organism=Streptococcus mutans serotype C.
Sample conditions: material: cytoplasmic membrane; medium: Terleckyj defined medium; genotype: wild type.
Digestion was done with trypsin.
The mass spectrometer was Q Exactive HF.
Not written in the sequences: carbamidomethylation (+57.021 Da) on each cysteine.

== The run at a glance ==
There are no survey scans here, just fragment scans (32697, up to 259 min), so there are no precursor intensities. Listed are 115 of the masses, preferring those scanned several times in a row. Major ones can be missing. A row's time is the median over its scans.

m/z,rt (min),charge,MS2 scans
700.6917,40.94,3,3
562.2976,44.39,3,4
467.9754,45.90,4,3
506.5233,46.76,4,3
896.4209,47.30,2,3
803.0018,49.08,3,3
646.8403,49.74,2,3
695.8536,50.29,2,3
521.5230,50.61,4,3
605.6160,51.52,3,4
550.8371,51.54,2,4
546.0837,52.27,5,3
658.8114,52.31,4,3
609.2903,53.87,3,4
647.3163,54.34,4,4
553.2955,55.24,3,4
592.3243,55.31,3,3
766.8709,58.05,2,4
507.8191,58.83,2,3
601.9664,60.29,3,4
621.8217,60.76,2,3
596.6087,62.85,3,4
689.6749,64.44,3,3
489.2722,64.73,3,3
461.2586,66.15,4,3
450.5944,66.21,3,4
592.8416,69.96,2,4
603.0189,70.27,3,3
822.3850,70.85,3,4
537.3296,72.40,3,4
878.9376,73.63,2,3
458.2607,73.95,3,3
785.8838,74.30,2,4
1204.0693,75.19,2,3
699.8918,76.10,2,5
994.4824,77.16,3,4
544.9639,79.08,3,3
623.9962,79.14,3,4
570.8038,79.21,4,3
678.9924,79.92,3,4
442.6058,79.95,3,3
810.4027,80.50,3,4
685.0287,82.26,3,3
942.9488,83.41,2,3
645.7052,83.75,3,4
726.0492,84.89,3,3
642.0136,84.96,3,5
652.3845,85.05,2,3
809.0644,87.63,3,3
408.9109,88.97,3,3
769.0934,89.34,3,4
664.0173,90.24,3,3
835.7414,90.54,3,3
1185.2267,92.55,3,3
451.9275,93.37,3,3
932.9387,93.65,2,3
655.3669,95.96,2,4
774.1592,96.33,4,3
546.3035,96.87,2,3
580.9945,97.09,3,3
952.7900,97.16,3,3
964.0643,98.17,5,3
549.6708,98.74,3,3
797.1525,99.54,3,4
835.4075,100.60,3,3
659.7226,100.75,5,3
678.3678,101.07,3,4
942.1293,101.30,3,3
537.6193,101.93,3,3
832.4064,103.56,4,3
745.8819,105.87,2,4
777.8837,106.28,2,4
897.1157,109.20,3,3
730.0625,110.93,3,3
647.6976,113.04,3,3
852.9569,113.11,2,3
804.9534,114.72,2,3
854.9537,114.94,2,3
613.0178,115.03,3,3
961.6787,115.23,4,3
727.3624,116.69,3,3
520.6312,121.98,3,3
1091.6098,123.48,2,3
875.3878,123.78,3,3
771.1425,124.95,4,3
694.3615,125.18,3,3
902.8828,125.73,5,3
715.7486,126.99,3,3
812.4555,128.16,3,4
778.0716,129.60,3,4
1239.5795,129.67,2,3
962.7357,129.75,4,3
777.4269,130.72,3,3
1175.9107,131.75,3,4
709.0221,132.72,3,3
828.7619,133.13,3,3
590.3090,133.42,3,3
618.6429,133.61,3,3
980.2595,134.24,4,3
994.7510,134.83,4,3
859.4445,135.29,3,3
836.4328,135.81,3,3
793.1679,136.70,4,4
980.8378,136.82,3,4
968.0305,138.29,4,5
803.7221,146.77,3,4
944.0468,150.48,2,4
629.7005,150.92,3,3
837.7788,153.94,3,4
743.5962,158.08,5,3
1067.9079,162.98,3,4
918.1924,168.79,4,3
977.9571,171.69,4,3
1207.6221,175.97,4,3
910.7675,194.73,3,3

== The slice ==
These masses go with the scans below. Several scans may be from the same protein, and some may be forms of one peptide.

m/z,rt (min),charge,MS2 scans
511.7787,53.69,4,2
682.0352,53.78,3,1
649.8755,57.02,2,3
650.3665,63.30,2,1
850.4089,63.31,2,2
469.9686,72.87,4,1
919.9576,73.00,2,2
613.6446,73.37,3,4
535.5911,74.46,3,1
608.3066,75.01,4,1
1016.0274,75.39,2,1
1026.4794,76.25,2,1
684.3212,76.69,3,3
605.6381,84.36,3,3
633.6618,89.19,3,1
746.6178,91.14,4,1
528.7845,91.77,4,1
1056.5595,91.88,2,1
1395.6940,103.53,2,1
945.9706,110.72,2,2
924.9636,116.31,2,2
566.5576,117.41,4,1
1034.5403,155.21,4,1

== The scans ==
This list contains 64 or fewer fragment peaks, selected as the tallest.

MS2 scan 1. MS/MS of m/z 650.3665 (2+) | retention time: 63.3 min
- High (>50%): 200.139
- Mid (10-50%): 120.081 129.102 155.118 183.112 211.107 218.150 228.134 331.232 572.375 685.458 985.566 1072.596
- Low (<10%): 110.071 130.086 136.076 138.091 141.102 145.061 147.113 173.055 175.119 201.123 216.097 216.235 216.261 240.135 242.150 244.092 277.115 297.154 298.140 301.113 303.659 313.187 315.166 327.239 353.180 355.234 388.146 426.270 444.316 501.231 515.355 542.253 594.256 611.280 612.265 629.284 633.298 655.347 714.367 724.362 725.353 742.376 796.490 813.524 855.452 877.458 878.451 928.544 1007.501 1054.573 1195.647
Peptide call: NLSGN[Deamidated]QIGAIIAK (confidence 98%)
Peak assignments:
mz,ion
129.102,y1-18
130.086,y1-17
145.061,int(SG)
147.113,y1
173.055,int(GN[Deamidated])
200.139,a2
201.123,y2-17
211.107,b2-17
216.097,int(N[Deamidated]Q-28)
218.150,y2
228.134,b2
242.150,int(QI)
244.092,int(N[Deamidated]Q)
297.154,b3-18
298.140,b3-17
301.113,int(GN[Deamidated]Q)
315.166,b3
331.232,y3
355.234,int(IGAI)
388.146,int(SGN[Deamidated]Q)
444.316,y4
515.355,y5
572.375,y6
685.458,y7
796.490,y8-17
813.524,y8
928.544,y9
985.566,y10
1072.596,y11

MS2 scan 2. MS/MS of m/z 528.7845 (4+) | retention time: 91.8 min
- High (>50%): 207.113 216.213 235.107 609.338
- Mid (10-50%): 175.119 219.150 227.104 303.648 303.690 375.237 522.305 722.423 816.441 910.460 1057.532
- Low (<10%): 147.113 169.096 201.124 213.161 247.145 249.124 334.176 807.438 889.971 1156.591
Peptide call: AYVFESLRPTPELSFTVR (confidence 90%)
Peak assignments:
mz,ion
175.119,y1
201.124,int(SL)
207.113,a2
219.150,int(VF-28)
227.104,int(PE)
235.107,b2
247.145,int(VF)
249.124,int(FT)
334.176,b3
375.237,y3
522.305,y4
609.338,y5
722.423,y6
807.438,y14-18^2
816.441,y14^2
889.971,y15^2

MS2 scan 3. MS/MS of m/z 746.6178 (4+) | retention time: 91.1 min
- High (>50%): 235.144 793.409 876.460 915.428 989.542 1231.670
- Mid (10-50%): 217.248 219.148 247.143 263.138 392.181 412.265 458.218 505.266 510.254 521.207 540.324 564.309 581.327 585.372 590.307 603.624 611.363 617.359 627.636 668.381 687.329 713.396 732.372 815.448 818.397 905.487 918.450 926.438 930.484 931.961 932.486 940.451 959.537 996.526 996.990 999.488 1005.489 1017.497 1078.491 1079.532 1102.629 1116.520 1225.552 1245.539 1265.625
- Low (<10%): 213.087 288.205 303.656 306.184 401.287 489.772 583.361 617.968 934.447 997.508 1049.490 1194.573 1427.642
Peptide call: RALAQAGFDSVQVVEAQAVPDPDFSTVK + a calcium ion in place of two protons (+37.947 Da) (site open) (confidence 40%)
Peak assignments:
mz,ion
306.184,b6^2
412.265,b4
540.324,b5
564.309,y5-17
581.327,y5
611.363,b6
668.381,b7
793.409,y7
815.448,b8
930.484,b9
934.447,y17^2
940.451,b18^2
999.488,b10-18
1005.489,y9
1017.497,b10

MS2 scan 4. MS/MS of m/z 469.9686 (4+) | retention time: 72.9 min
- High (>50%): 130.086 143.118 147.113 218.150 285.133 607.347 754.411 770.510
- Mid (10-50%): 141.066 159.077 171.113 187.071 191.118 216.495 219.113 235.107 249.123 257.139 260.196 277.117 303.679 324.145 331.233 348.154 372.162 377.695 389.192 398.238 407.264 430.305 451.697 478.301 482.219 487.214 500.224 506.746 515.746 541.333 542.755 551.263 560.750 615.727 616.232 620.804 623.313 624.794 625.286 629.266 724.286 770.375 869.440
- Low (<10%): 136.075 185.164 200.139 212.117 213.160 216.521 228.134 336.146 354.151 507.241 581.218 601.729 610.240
Peptide call: HFSQEFAFESAQVLAK + a calcium ion in place of two protons (+37.947 Da) (site open) (confidence 90%)
Peak assignments:
mz,ion
130.086,y1-17
147.113,y1
200.139,y2-18
218.150,y2
257.139,a2
285.133,b2
331.233,y3
348.154,int(EFA)
354.151,b3-18
372.162,b3
430.305,y4
482.219,b4-18
500.224,b4
506.746,y9-18^2
507.241,y9-17^2
515.746,y9^2
541.333,y5-17
542.755,y10-17^2
551.263,y10^2
581.218,b9^2
615.727,b10-18^2
616.232,b10-18^2+i
624.794,y11^2
629.266,b5
724.286,b12^2

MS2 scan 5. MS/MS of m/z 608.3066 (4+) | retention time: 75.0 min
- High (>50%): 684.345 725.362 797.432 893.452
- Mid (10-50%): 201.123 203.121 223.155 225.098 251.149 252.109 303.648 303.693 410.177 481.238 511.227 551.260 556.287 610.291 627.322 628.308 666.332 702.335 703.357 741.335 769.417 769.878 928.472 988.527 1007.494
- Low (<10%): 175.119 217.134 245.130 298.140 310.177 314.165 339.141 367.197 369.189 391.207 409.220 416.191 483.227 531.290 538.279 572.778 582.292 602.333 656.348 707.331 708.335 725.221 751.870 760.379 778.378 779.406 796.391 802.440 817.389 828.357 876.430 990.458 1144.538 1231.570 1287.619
Peptide call: HLGTFAGIMVTASHNPAPFNGYK (confidence 99%)
Peak assignments:
mz,ion
201.123,int(VT)
217.134,int(IM-28)
223.155,a2
225.098,int(SH)
245.130,int(IM)
251.149,b2
252.109,int(HN)
310.177,y2
314.165,b6^2
339.141,int(SHN)
367.197,y3
391.207,b4-18
409.220,b4
410.177,int(ASHN)
416.191,int(PFNG)
481.238,y4
538.279,b5-18
556.287,b5
572.778,y10^2
627.322,b6
628.308,y5
656.348,a7
666.332,b7-18
684.345,b7
702.335,y13^2
703.357,b14-18^2
708.335,y6-17
725.362,y6
751.870,y14^2
760.379,b15-18^2
779.406,b8-18
796.391,y7
797.432,b8
817.389,y15^2
876.430,y8-17
893.452,y8
928.472,b9
990.458,y9-17
1007.494,y9
1144.538,y10
1231.570,y11

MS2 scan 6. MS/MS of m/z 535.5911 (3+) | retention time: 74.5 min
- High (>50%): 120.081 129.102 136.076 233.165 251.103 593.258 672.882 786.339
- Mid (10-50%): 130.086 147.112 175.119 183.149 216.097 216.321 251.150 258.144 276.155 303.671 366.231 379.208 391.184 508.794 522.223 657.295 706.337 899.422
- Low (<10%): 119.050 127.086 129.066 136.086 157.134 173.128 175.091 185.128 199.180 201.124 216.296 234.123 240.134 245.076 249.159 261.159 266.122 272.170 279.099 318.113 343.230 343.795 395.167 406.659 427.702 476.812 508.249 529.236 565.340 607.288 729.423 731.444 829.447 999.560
Peptide call: DYLHQELLAMDEK (confidence 99%)
Peak assignments:
mz,ion
129.102,y1-18
130.086,y1-17
136.076,Y immonium
147.112,y1
157.134,int(LA-28)
185.128,int(LA)
245.076,int(DE)
251.103,a2
251.150,int(LH)
258.144,y2-18
266.122,int(HQ)
276.155,y2
279.099,b2
318.113,int(AMD)
379.208,int(LHQ)
391.184,y3
395.167,int(HQE)
508.249,int(LHQE)
522.223,y4
529.236,b4
593.258,y5
607.288,y10^2
657.295,b5
706.337,y6
786.339,b6
899.422,b7

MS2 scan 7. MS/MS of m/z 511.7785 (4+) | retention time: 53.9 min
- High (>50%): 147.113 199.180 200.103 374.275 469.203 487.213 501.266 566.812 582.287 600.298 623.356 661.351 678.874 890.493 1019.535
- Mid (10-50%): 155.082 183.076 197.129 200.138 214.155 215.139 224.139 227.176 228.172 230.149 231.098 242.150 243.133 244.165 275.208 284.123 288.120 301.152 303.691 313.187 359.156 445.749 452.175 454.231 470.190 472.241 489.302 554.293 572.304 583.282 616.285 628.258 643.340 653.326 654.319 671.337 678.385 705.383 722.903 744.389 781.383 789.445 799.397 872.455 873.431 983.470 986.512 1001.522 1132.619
Peptide call: QATEGLAQLIETKGDDVKK (confidence 99%)
Peak assignments:
mz,ion
147.113,y1
183.076,b2-17
199.180,int(LI-28)
200.103,b2
214.155,int(QL-28)
215.139,int(IE-28)
227.176,int(LI)
228.172,int(VK)
230.149,int(TK)
231.098,int(TE)
242.150,int(QL)
243.133,int(IE)
275.208,y2
284.123,b3-17
288.120,int(TEG)
301.152,b3
313.187,int(LAQ)
359.156,int(ATEG)
374.275,y3
445.749,y8^2
469.203,b5-18
470.190,b5-17
487.213,b5
489.302,y4
501.266,y9-18^2
566.812,y10^2
572.304,a6
582.287,b6-18
600.298,b6
623.356,y11^2
643.340,y6-18
653.326,b7-18
661.351,y6
671.337,b7
678.385,y12-18^2
678.874,y12-17^2
722.903,y13^2
781.383,b8-18
789.445,y7
799.397,b8
890.493,y8
1001.522,y9-18
1019.535,y9
1132.619,y10

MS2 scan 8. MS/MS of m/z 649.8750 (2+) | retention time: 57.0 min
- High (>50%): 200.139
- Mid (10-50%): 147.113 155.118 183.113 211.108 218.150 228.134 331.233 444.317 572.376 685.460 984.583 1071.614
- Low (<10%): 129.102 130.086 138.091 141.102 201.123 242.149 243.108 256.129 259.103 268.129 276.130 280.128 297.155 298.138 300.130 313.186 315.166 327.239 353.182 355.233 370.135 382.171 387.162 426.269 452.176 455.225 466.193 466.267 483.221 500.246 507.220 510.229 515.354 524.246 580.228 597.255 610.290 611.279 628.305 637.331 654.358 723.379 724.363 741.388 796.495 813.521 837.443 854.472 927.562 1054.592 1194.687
Against scan 1, this peptide measures about 0.98 Da lighter. Shared peaks include scan 1's y1, y2, y3, y4, y5, y6, y7 and y8. Moved by the same mass: scan 1's y9 to 927.562, y10 to 984.583, y11 to 1071.614.
Peptide call: NLSGNQIGAIIAK (confidence 99%)
Peak assignments:
mz,ion
129.102,y1-18
130.086,y1-17
147.113,y1
200.139,a2
201.123,y2-17
211.108,b2-17
218.150,y2
228.134,b2
242.149,int(QI)
243.108,int(NQ)
259.103,int(SGN)
297.155,b3-18
298.138,b3-17
300.130,int(GNQ)
315.166,b3
331.233,y3
355.233,int(IGAI)
387.162,int(SGNQ)
444.317,y4
515.354,y5
572.376,y6
685.460,y7
796.495,y8-17
813.521,y8
927.562,y9
984.583,y10
1054.592,y11-17
1071.614,y11

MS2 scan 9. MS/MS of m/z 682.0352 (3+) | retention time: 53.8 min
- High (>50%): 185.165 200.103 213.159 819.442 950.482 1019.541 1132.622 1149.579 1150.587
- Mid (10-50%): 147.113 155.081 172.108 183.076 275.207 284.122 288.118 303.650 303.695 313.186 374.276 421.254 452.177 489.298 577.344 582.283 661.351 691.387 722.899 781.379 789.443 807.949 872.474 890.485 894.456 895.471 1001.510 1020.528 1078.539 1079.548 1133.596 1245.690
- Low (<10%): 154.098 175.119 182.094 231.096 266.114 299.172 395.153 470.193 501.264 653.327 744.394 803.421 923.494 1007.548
Same neutral mass as scan 7, at another charge and at about the same time. Recurring here: that scan's y3, y4, y6, y7, y8, y9, y10 and y13^2.
Peptide call: QATEGLAQLIETKGDDVKK (confidence 99%)
Peak assignments:
mz,ion
147.113,y1
172.108,a2
182.094,b2-18
183.076,b2-17
200.103,b2
231.096,int(TE)
275.207,y2
284.122,b3-17
288.118,int(TEG)
313.186,int(LAQ)
374.276,y3
470.193,b5-17
489.298,y4
501.264,y9-18^2
582.283,b6-18
653.327,b7-18
661.351,y6
722.899,y13^2
781.379,b8-18
789.443,y7
807.949,y15^2
872.474,y16^2
890.485,y8
894.456,b9-18
1001.510,y9-18
1007.548,b10-18
1019.541,y9
1132.622,y10
1245.690,y11
Apparently also in the isolation window: IVAQMQNGVFVR/2 at m/z 681.37, with y1 175.119, b2 213.159, y3 421.254, y5 577.344, y6 691.387, y7 819.442, y8 950.482, y9 1078.539, y10 1149.579

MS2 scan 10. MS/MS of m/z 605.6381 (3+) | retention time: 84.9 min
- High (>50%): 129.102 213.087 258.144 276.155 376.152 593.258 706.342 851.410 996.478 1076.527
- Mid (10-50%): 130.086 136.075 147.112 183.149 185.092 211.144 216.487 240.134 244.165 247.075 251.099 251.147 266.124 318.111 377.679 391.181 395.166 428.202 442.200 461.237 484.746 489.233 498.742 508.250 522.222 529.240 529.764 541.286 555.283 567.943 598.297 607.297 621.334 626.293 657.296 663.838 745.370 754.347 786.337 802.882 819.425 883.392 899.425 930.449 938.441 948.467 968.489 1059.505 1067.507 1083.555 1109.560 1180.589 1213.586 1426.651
Compared with scan 6, the neutral mass is about 210.14 Da heavier. Shared peaks include that scan's y1, y2, y3, y4, y5, y6 and y10^2. Moved by the same mass: scan 6's b2 to 489.233 (b4 here), b6 to 996.478 (b8 here), b7 to 1109.560 (b9 here).
Peptide call: LPDYLHQELLAMDEK (confidence 99%)
Peak assignments:
mz,ion
129.102,y1-18
130.086,y1-17
136.075,Y immonium
147.112,y1
183.149,a2
185.092,int(PD-28)
211.144,b2
213.087,int(PD)
247.075,int(MD)
251.147,int(LH)
258.144,y2-18
266.124,int(HQ)
276.155,y2
318.111,int(AMD)
376.152,int(PDY)
391.181,y3
395.166,int(HQE)
461.237,a4
489.233,b4
498.742,b8^2
508.250,int(LHQE)
522.222,y4
529.240,int(DYLH)
529.764,y9-18^2
555.283,b9^2
567.943,y14^3
593.258,y5
598.297,y10-18^2
607.297,y10^2
626.293,int(PDYLH)
663.838,y11^2
706.342,y6
745.370,y12^2
754.347,int(PDYLHQ)
802.882,y13^2
819.425,y7
851.410,y14^2
948.467,y8
996.478,b8
1059.505,y9-17
1076.527,y9
1109.560,b9
1213.586,y10

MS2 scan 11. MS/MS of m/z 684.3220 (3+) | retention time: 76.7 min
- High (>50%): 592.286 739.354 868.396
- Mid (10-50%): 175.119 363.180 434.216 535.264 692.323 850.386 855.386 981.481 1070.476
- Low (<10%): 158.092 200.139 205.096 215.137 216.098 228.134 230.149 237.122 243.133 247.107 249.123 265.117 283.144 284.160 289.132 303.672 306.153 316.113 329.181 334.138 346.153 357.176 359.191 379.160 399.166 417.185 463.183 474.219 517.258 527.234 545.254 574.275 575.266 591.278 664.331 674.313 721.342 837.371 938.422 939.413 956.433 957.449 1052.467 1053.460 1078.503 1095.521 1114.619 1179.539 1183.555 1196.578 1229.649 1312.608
Peptide call: TKEDAFYTNLEFGTAGMR (confidence 99%)
Peak assignments:
mz,ion
158.092,y1-17
175.119,y1
200.139,int(NL-28)
205.096,int(FG)
215.137,int(LE-28)
216.098,int(TN)
228.134,int(NL)
230.149,b2
237.122,int(YT-28)
243.133,int(LE)
247.107,int(YT-18)
265.117,int(YT)
289.132,y2-17
316.113,int(EDA)
329.181,int(TNL)
334.138,int(DAF)
346.153,y3-17
357.176,int(NLE)
359.191,b3
363.180,y3
379.160,int(YTN)
434.216,y4
463.183,int(EDAF)
474.219,b4
517.258,y5-18
527.234,b9-17^2
535.264,y5
545.254,b5
574.275,y6-18
592.286,y6
664.331,a6
674.313,b6-18
692.323,b6
721.342,y7-18
739.354,y7
837.371,b7-18
850.386,y8-18
855.386,b7
868.396,y8
938.422,b8-18
939.413,b8-17
956.433,b8
981.481,y9
1052.467,b9-18
1070.476,b9
1078.503,y10-17
1095.521,y10
1179.539,y11-17
1183.555,b10
1196.578,y11
1312.608,b11

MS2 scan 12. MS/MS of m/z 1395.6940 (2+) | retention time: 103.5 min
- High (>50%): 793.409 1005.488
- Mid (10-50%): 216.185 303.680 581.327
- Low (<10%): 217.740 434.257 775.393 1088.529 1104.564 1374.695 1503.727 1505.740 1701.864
Peptide call: ALAQAGFDSVQVVEAQAVPDPDFSTVK with an M+1 precursor (confidence 45%) / ALAQAGFDSVQ[Deamidated]VVEAQAVPDPDFSTVK (confidence 25%) / ALAQ[Deamidated]AGFDSVQVVEAQAVPDPDFSTVK (confidence 20%)
The 1 Da shift has two readings: isotope or deamidation.
Peak assignments for the first candidate:
mz,ion
434.257,y4
581.327,y5
775.393,y7-18
793.409,y7
1005.488,y9
1088.529,b11
1104.564,y10
1374.695,y13
1503.727,y14
1701.864,y16

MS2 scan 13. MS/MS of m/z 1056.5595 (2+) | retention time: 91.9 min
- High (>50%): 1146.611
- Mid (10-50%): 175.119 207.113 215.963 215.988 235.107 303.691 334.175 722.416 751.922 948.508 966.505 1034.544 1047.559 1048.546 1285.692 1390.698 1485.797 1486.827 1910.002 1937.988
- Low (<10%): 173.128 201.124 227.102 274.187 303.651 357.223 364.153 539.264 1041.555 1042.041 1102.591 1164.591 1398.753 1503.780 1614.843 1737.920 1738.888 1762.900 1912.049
The same neutral mass as scan 2, at another charge and at about the same time. The peaks in common include scan 2's b2, b3, y1 and y6.
Peptide call: AYVFESLRPTPELSFTVR (confidence 99%)
Peak assignments:
mz,ion
173.128,int(SL-28)
175.119,y1
201.124,int(SL)
207.113,a2
227.102,int(PE)
235.107,b2
274.187,y2
334.175,b3
357.223,y3-18
722.416,y6
751.922,y13^2
948.508,y8
966.505,b8
1047.559,precursor-18^2
1146.611,y10
1164.591,b10
1285.692,y11-17
1390.698,b12
1398.753,y12-17
1503.780,b13
1614.843,y14-17
1910.002,a17
1937.988,b17

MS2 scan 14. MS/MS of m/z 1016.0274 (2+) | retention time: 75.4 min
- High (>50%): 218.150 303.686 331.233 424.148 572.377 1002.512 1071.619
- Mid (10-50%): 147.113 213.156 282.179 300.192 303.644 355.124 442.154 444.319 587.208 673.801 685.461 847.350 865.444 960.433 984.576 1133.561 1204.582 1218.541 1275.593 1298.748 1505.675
Relative to scan 8, this peptide measures about 732.30 Da heavier. Recurring here: that scan's y1, y2, y3, y4, y6, y7, y10 and y11. Shifted by that mass: that scan's b2 to 960.433 (b9 here).
Peptide call: [Gln->pyro-Glu]-QADGSYKNLSGNQIGAIIAK (confidence 99%)
Peak assignments:
mz,ion
147.113,y1
218.150,y2
331.233,y3
355.124,b4
424.148,b5-18
442.154,b5
444.319,y4
572.377,y6
587.208,b6-18
673.801,b13^2
685.461,y7
847.350,b8
960.433,b9
984.576,y10
1071.619,y11
1218.541,b12
1298.748,y13

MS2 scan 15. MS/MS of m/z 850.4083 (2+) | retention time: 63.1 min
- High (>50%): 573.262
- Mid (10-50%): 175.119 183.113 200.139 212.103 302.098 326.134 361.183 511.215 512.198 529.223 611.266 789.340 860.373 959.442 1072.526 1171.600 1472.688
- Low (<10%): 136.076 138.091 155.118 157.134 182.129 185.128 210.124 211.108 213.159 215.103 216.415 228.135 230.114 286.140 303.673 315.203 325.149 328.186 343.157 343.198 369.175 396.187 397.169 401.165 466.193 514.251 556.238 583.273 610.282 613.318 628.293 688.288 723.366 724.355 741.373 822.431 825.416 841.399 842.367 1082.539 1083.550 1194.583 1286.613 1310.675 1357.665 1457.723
Peptide call: QVDADVLVATDPDADR (confidence 99%)
Peak assignments:
mz,ion
175.119,y1
200.139,a2
210.124,b2-18
211.108,b2-17
213.159,int(VL)
215.103,int(VD)
228.135,b2
286.140,int(VDA)
302.098,int(DAD)
325.149,b3-18
326.134,b3-17
328.186,int(DVL)
343.157,b3
361.183,y3
396.187,b4-18
397.169,b4-17
401.165,int(VDAD)
511.215,b5-18
512.198,b5-17
529.223,b5
556.238,y5-17
573.262,y5
610.282,b6-18
611.266,b6-17
628.293,b6
688.288,y6
723.366,b7-18
724.355,b7-17
741.373,b7
789.340,y7
822.431,b8-18
841.399,precursor-18^2
842.367,y8-18
860.373,y8
959.442,y9
1072.526,y10
1171.600,y11
1286.613,y12
1357.665,y13
1472.688,y14

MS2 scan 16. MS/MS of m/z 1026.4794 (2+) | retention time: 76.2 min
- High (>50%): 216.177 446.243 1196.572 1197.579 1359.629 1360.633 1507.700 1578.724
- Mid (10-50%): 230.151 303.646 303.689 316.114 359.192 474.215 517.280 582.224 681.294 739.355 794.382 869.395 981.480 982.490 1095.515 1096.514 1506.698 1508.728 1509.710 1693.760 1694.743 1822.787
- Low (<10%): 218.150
Compared with scan 11, this peptide measures about 1.00 Da heavier. Recurring here: that scan's b2, b3, b4, y7 and y9. Shifted by that mass: that scan's y10 to 1096.514, y11 to 1197.579.
Peptide call: TKEDAFYTN[Deamidated]LEFGTAGMR (confidence 75%) / TKEDAFYTNLEFGTAGMR with an M+1 precursor (confidence 5%)
The 1 Da shift has two readings: isotope or deamidation.
Peak assignments for the first candidate:
mz,ion
230.151,b2
316.114,int(EDA)
359.192,b3
474.215,b4
739.355,y7
981.480,y9
982.490,y9+i
1096.514,y10
1197.579,y11
1360.633,y12
1507.700,y13
1578.724,y14
1693.760,y15
1822.787,y16

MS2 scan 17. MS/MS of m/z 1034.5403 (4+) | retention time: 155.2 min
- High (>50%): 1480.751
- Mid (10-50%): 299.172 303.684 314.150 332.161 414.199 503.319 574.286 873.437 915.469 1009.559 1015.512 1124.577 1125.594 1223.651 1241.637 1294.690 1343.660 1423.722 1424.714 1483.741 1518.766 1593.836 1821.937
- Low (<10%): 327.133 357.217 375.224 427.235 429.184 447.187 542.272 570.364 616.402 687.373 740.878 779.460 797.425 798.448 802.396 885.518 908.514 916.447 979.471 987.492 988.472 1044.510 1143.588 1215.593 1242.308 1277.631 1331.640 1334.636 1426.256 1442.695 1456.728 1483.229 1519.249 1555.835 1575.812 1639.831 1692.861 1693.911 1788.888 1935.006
Peptide call: not identified

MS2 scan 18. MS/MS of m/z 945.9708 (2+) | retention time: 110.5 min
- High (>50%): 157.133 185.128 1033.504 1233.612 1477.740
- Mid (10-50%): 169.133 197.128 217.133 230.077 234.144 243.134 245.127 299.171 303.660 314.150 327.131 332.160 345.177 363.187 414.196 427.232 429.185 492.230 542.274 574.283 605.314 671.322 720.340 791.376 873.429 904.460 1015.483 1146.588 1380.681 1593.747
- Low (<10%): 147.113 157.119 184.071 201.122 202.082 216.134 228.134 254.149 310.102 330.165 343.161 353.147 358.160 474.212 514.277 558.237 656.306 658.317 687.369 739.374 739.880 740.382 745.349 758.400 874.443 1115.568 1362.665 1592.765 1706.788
Peptide call: AINDPFSIELADLEESK (confidence 99%)
Peak assignments:
mz,ion
147.113,y1
157.133,a2
185.128,b2
201.122,int(SI)
202.082,int(ND-28)
216.134,y2-18
217.133,int(PF-28)
228.134,int(IN)
230.077,int(ND)
234.144,y2
243.134,int(IE)
245.127,int(PF)
299.171,b3
314.150,int(PFS-18)
327.131,int(NDP)
330.165,int(SIE)
332.160,int(PFS)
343.161,int(IND)
345.177,y3-18
358.160,int(DLE)
363.187,y3
414.196,b4
492.230,y4
574.283,int(PFSIE)
605.314,y5
658.317,b6
687.369,int(PFSIEL)
720.340,y6
739.374,y13^2
739.880,y13^2+i
740.382,y13^2+2i
745.349,b7
791.376,y7
904.460,y8
1015.483,y9-18
1033.504,y9
1146.588,y10
1233.612,y11
1362.665,y12-18
1380.681,y12
1477.740,y13
1592.765,y14

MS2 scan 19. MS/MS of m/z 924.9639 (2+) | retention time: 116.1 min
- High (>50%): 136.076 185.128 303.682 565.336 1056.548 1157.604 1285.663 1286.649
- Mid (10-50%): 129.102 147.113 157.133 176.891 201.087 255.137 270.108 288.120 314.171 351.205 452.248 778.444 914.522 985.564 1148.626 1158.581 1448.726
Peptide call: IAESYGATMFNVLTGFK (confidence 99%)
Peak assignments:
mz,ion
129.102,y1-18
136.076,Y immonium
147.113,y1
157.133,a2
185.128,b2
201.087,int(AE)
270.108,int(AES-18)
288.120,int(AES)
314.171,b3
351.205,y3
452.248,y4
565.336,y5
778.444,y7
1056.548,y9
1157.604,y10
1285.663,y12
1448.726,y13

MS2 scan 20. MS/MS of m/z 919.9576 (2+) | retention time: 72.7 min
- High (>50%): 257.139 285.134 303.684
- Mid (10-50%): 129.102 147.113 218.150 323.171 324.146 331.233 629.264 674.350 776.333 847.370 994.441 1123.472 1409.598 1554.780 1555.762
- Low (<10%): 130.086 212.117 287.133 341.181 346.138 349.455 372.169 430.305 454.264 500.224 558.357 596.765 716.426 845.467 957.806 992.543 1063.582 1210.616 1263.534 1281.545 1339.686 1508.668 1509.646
Relative to scan 4, the neutral mass is about 37.94 Da lighter. Recurring here: scan 4's b2, b3, b4, b5, y1, y2, y3 and y4.
Peptide call: HFSQEFAFESAQVLAK (confidence 99%)
Peak assignments:
mz,ion
129.102,y1-18
130.086,y1-17
147.113,y1
218.150,y2
257.139,a2
285.134,b2
287.133,int(SAQ)
331.233,y3
372.169,b3
430.305,y4
500.224,b4
558.357,y5
596.765,b10-18^2
629.264,b5
716.426,y7
776.333,b6
845.467,y8
847.370,b7
992.543,y9
994.441,b8
1063.582,y10
1123.472,b9
1263.534,b11-18
1281.545,b11
1339.686,y12
1409.598,b12
1508.668,b13
1554.780,y14

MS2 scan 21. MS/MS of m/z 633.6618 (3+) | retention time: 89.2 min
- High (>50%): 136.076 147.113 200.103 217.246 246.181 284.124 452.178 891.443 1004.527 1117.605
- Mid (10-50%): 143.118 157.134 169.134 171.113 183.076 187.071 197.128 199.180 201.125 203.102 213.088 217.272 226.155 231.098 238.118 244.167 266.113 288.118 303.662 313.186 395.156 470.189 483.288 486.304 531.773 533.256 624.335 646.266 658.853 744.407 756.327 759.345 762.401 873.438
Peptide call: [Gln->pyro-Glu]-QATEGLAQLIETKGDDVK (confidence 99%)
Peak assignments:
mz,ion
143.118,int(GL-28)
147.113,y1
171.113,int(GL)
183.076,b2
187.071,int(EG)
200.103,int(AQ)
203.102,int(TE-28)
213.088,int(TE-18)
231.098,int(TE)
246.181,y2
266.113,b3-18
284.124,b3
288.118,int(TEG)
313.186,int(LAQ)
395.156,b4-18
452.178,b5-18
470.189,b5
533.256,y5
658.853,y12^2
762.401,y7
873.438,y8-18
891.443,y8
1004.527,y9
1117.605,y10

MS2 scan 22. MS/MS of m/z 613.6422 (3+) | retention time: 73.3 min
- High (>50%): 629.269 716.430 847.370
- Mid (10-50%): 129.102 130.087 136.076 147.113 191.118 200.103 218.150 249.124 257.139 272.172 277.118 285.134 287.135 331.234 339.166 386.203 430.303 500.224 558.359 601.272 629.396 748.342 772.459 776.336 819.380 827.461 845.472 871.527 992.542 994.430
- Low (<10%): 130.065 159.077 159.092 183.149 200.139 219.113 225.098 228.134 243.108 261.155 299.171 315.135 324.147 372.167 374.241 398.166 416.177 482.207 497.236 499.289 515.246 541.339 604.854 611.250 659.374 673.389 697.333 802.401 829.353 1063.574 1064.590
The same neutral mass as scan 20, in a different charge state. The peaks in common include scan 20's y2, y3, y4, y5, y7, y8, y9 and y10.
Peptide call: HFSQEFAFESAQVLAK (confidence 99%)
Peak assignments:
mz,ion
129.102,y1-18
130.087,y1-17
147.113,y1
159.077,int(SA)
191.118,int(FA-28)
200.103,int(AQ)
200.139,y2-18
218.150,y2
219.113,int(FA)
228.134,int(QV)
249.124,int(EF-28)
257.139,a2
277.118,int(EF)
285.134,b2
287.135,int(SAQ)
299.171,int(AQV)
315.135,b5^2
331.234,y3
372.167,b3
386.203,int(SAQV)
416.177,int(ESAQ)
430.303,y4
500.224,b4
541.339,y5-17
558.359,y5
601.272,a5
611.250,b5-18
629.269,b5
629.396,y6
716.430,y7
748.342,a6
776.336,b6
819.380,a7
827.461,y8-18
845.472,y8
847.370,b7
992.542,y9
1063.574,y10

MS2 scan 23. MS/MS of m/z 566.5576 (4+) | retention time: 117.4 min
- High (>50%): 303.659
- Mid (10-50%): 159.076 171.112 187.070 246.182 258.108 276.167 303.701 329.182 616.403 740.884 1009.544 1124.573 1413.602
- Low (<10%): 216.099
Peptide call: unknown

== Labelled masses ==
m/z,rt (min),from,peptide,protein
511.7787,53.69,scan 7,QATEGLAQLIETKGDDVKK,Phosphoglucomutase (A0AAX1K4R5)
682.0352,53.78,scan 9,QATEGLAQLIETKGDDVKK,Phosphoglucomutase (A0AAX1K4R5)
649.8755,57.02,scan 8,NLSGNQIGAIIAK,Phosphoglucomutase (A0AAX1K4R5)
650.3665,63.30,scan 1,NLSGN[Deamidated]QIGAIIAK,Phosphoglucomutase (A0AAX1K4R5)
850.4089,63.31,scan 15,QVDADVLVATDPDADR,Phosphoglucomutase (A0AAX1K4R5)
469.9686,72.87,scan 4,HFSQEFAFESAQVLAK with a calcium ion in place of two protons (+37.947 Da); the site is not settled,Phosphoglucomutase (A0AAX1K4R5)
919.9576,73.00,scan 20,HFSQEFAFESAQVLAK,Phosphoglucomutase (A0AAX1K4R5)
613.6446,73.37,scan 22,HFSQEFAFESAQVLAK,Phosphoglucomutase (A0AAX1K4R5)
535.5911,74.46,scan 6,DYLHQELLAMDEK,Phosphoglucomutase (A0AAX1K4R5)
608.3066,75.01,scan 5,HLGTFAGIMVTASHNPAPFNGYK,Phosphoglucomutase (A0AAX1K4R5)
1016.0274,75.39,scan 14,[Gln->pyro-Glu]-QADGSYKNLSGNQIGAIIAK,Phosphoglucomutase (A0AAX1K4R5)
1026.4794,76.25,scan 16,TKEDAFYTN[Deamidated]LEFGTAGMR (uncertain),Phosphoglucomutase (A0AAX1K4R5)
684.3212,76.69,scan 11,TKEDAFYTNLEFGTAGMR,Phosphoglucomutase (A0AAX1K4R5)
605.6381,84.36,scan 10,LPDYLHQELLAMDEK,Phosphoglucomutase (A0AAX1K4R5)
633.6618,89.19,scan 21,[Gln->pyro-Glu]-QATEGLAQLIETKGDDVK,Phosphoglucomutase (A0AAX1K4R5)
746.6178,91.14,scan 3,"RALAQAGFDSVQVVEAQAVPDPDFSTVK plus a calcium ion in place of two protons (+37.947 Da), site not determined (only a guess)","Phosphoglucomutase (A0AAX1K4R5), if the peptide is right"
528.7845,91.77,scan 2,AYVFESLRPTPELSFTVR,Phosphoglucomutase (A0AAX1K4R5)
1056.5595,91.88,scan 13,AYVFESLRPTPELSFTVR,Phosphoglucomutase (A0AAX1K4R5)
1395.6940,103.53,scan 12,ALAQAGFDSVQVVEAQAVPDPDFSTVK with an M+1 precursor (uncertain),Phosphoglucomutase (A0AAX1K4R5)
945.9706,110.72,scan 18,AINDPFSIELADLEESK,Phosphoglucomutase (A0AAX1K4R5)
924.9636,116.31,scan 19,IAESYGATMFNVLTGFK,Phosphoglucomutase (A0AAX1K4R5)
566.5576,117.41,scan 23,unknown,-
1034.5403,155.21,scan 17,unknown,-

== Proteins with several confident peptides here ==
- Scans 1, 2, 4, 5, 6, 7, 8, 9, 10, 11, 12, 13, 14, 15, 16, 18, 19, 20, 21 and 22: 14 peptides of Phosphoglucomutase (IGS65_002860, A0AAX1K4R5). These scans cover residues 16-48, 65-83, 94-109, 114-154, 177-193, 248-274, 293-308, 315-334 and 365-381 of its 571 residues. Scan 3 may belong here too.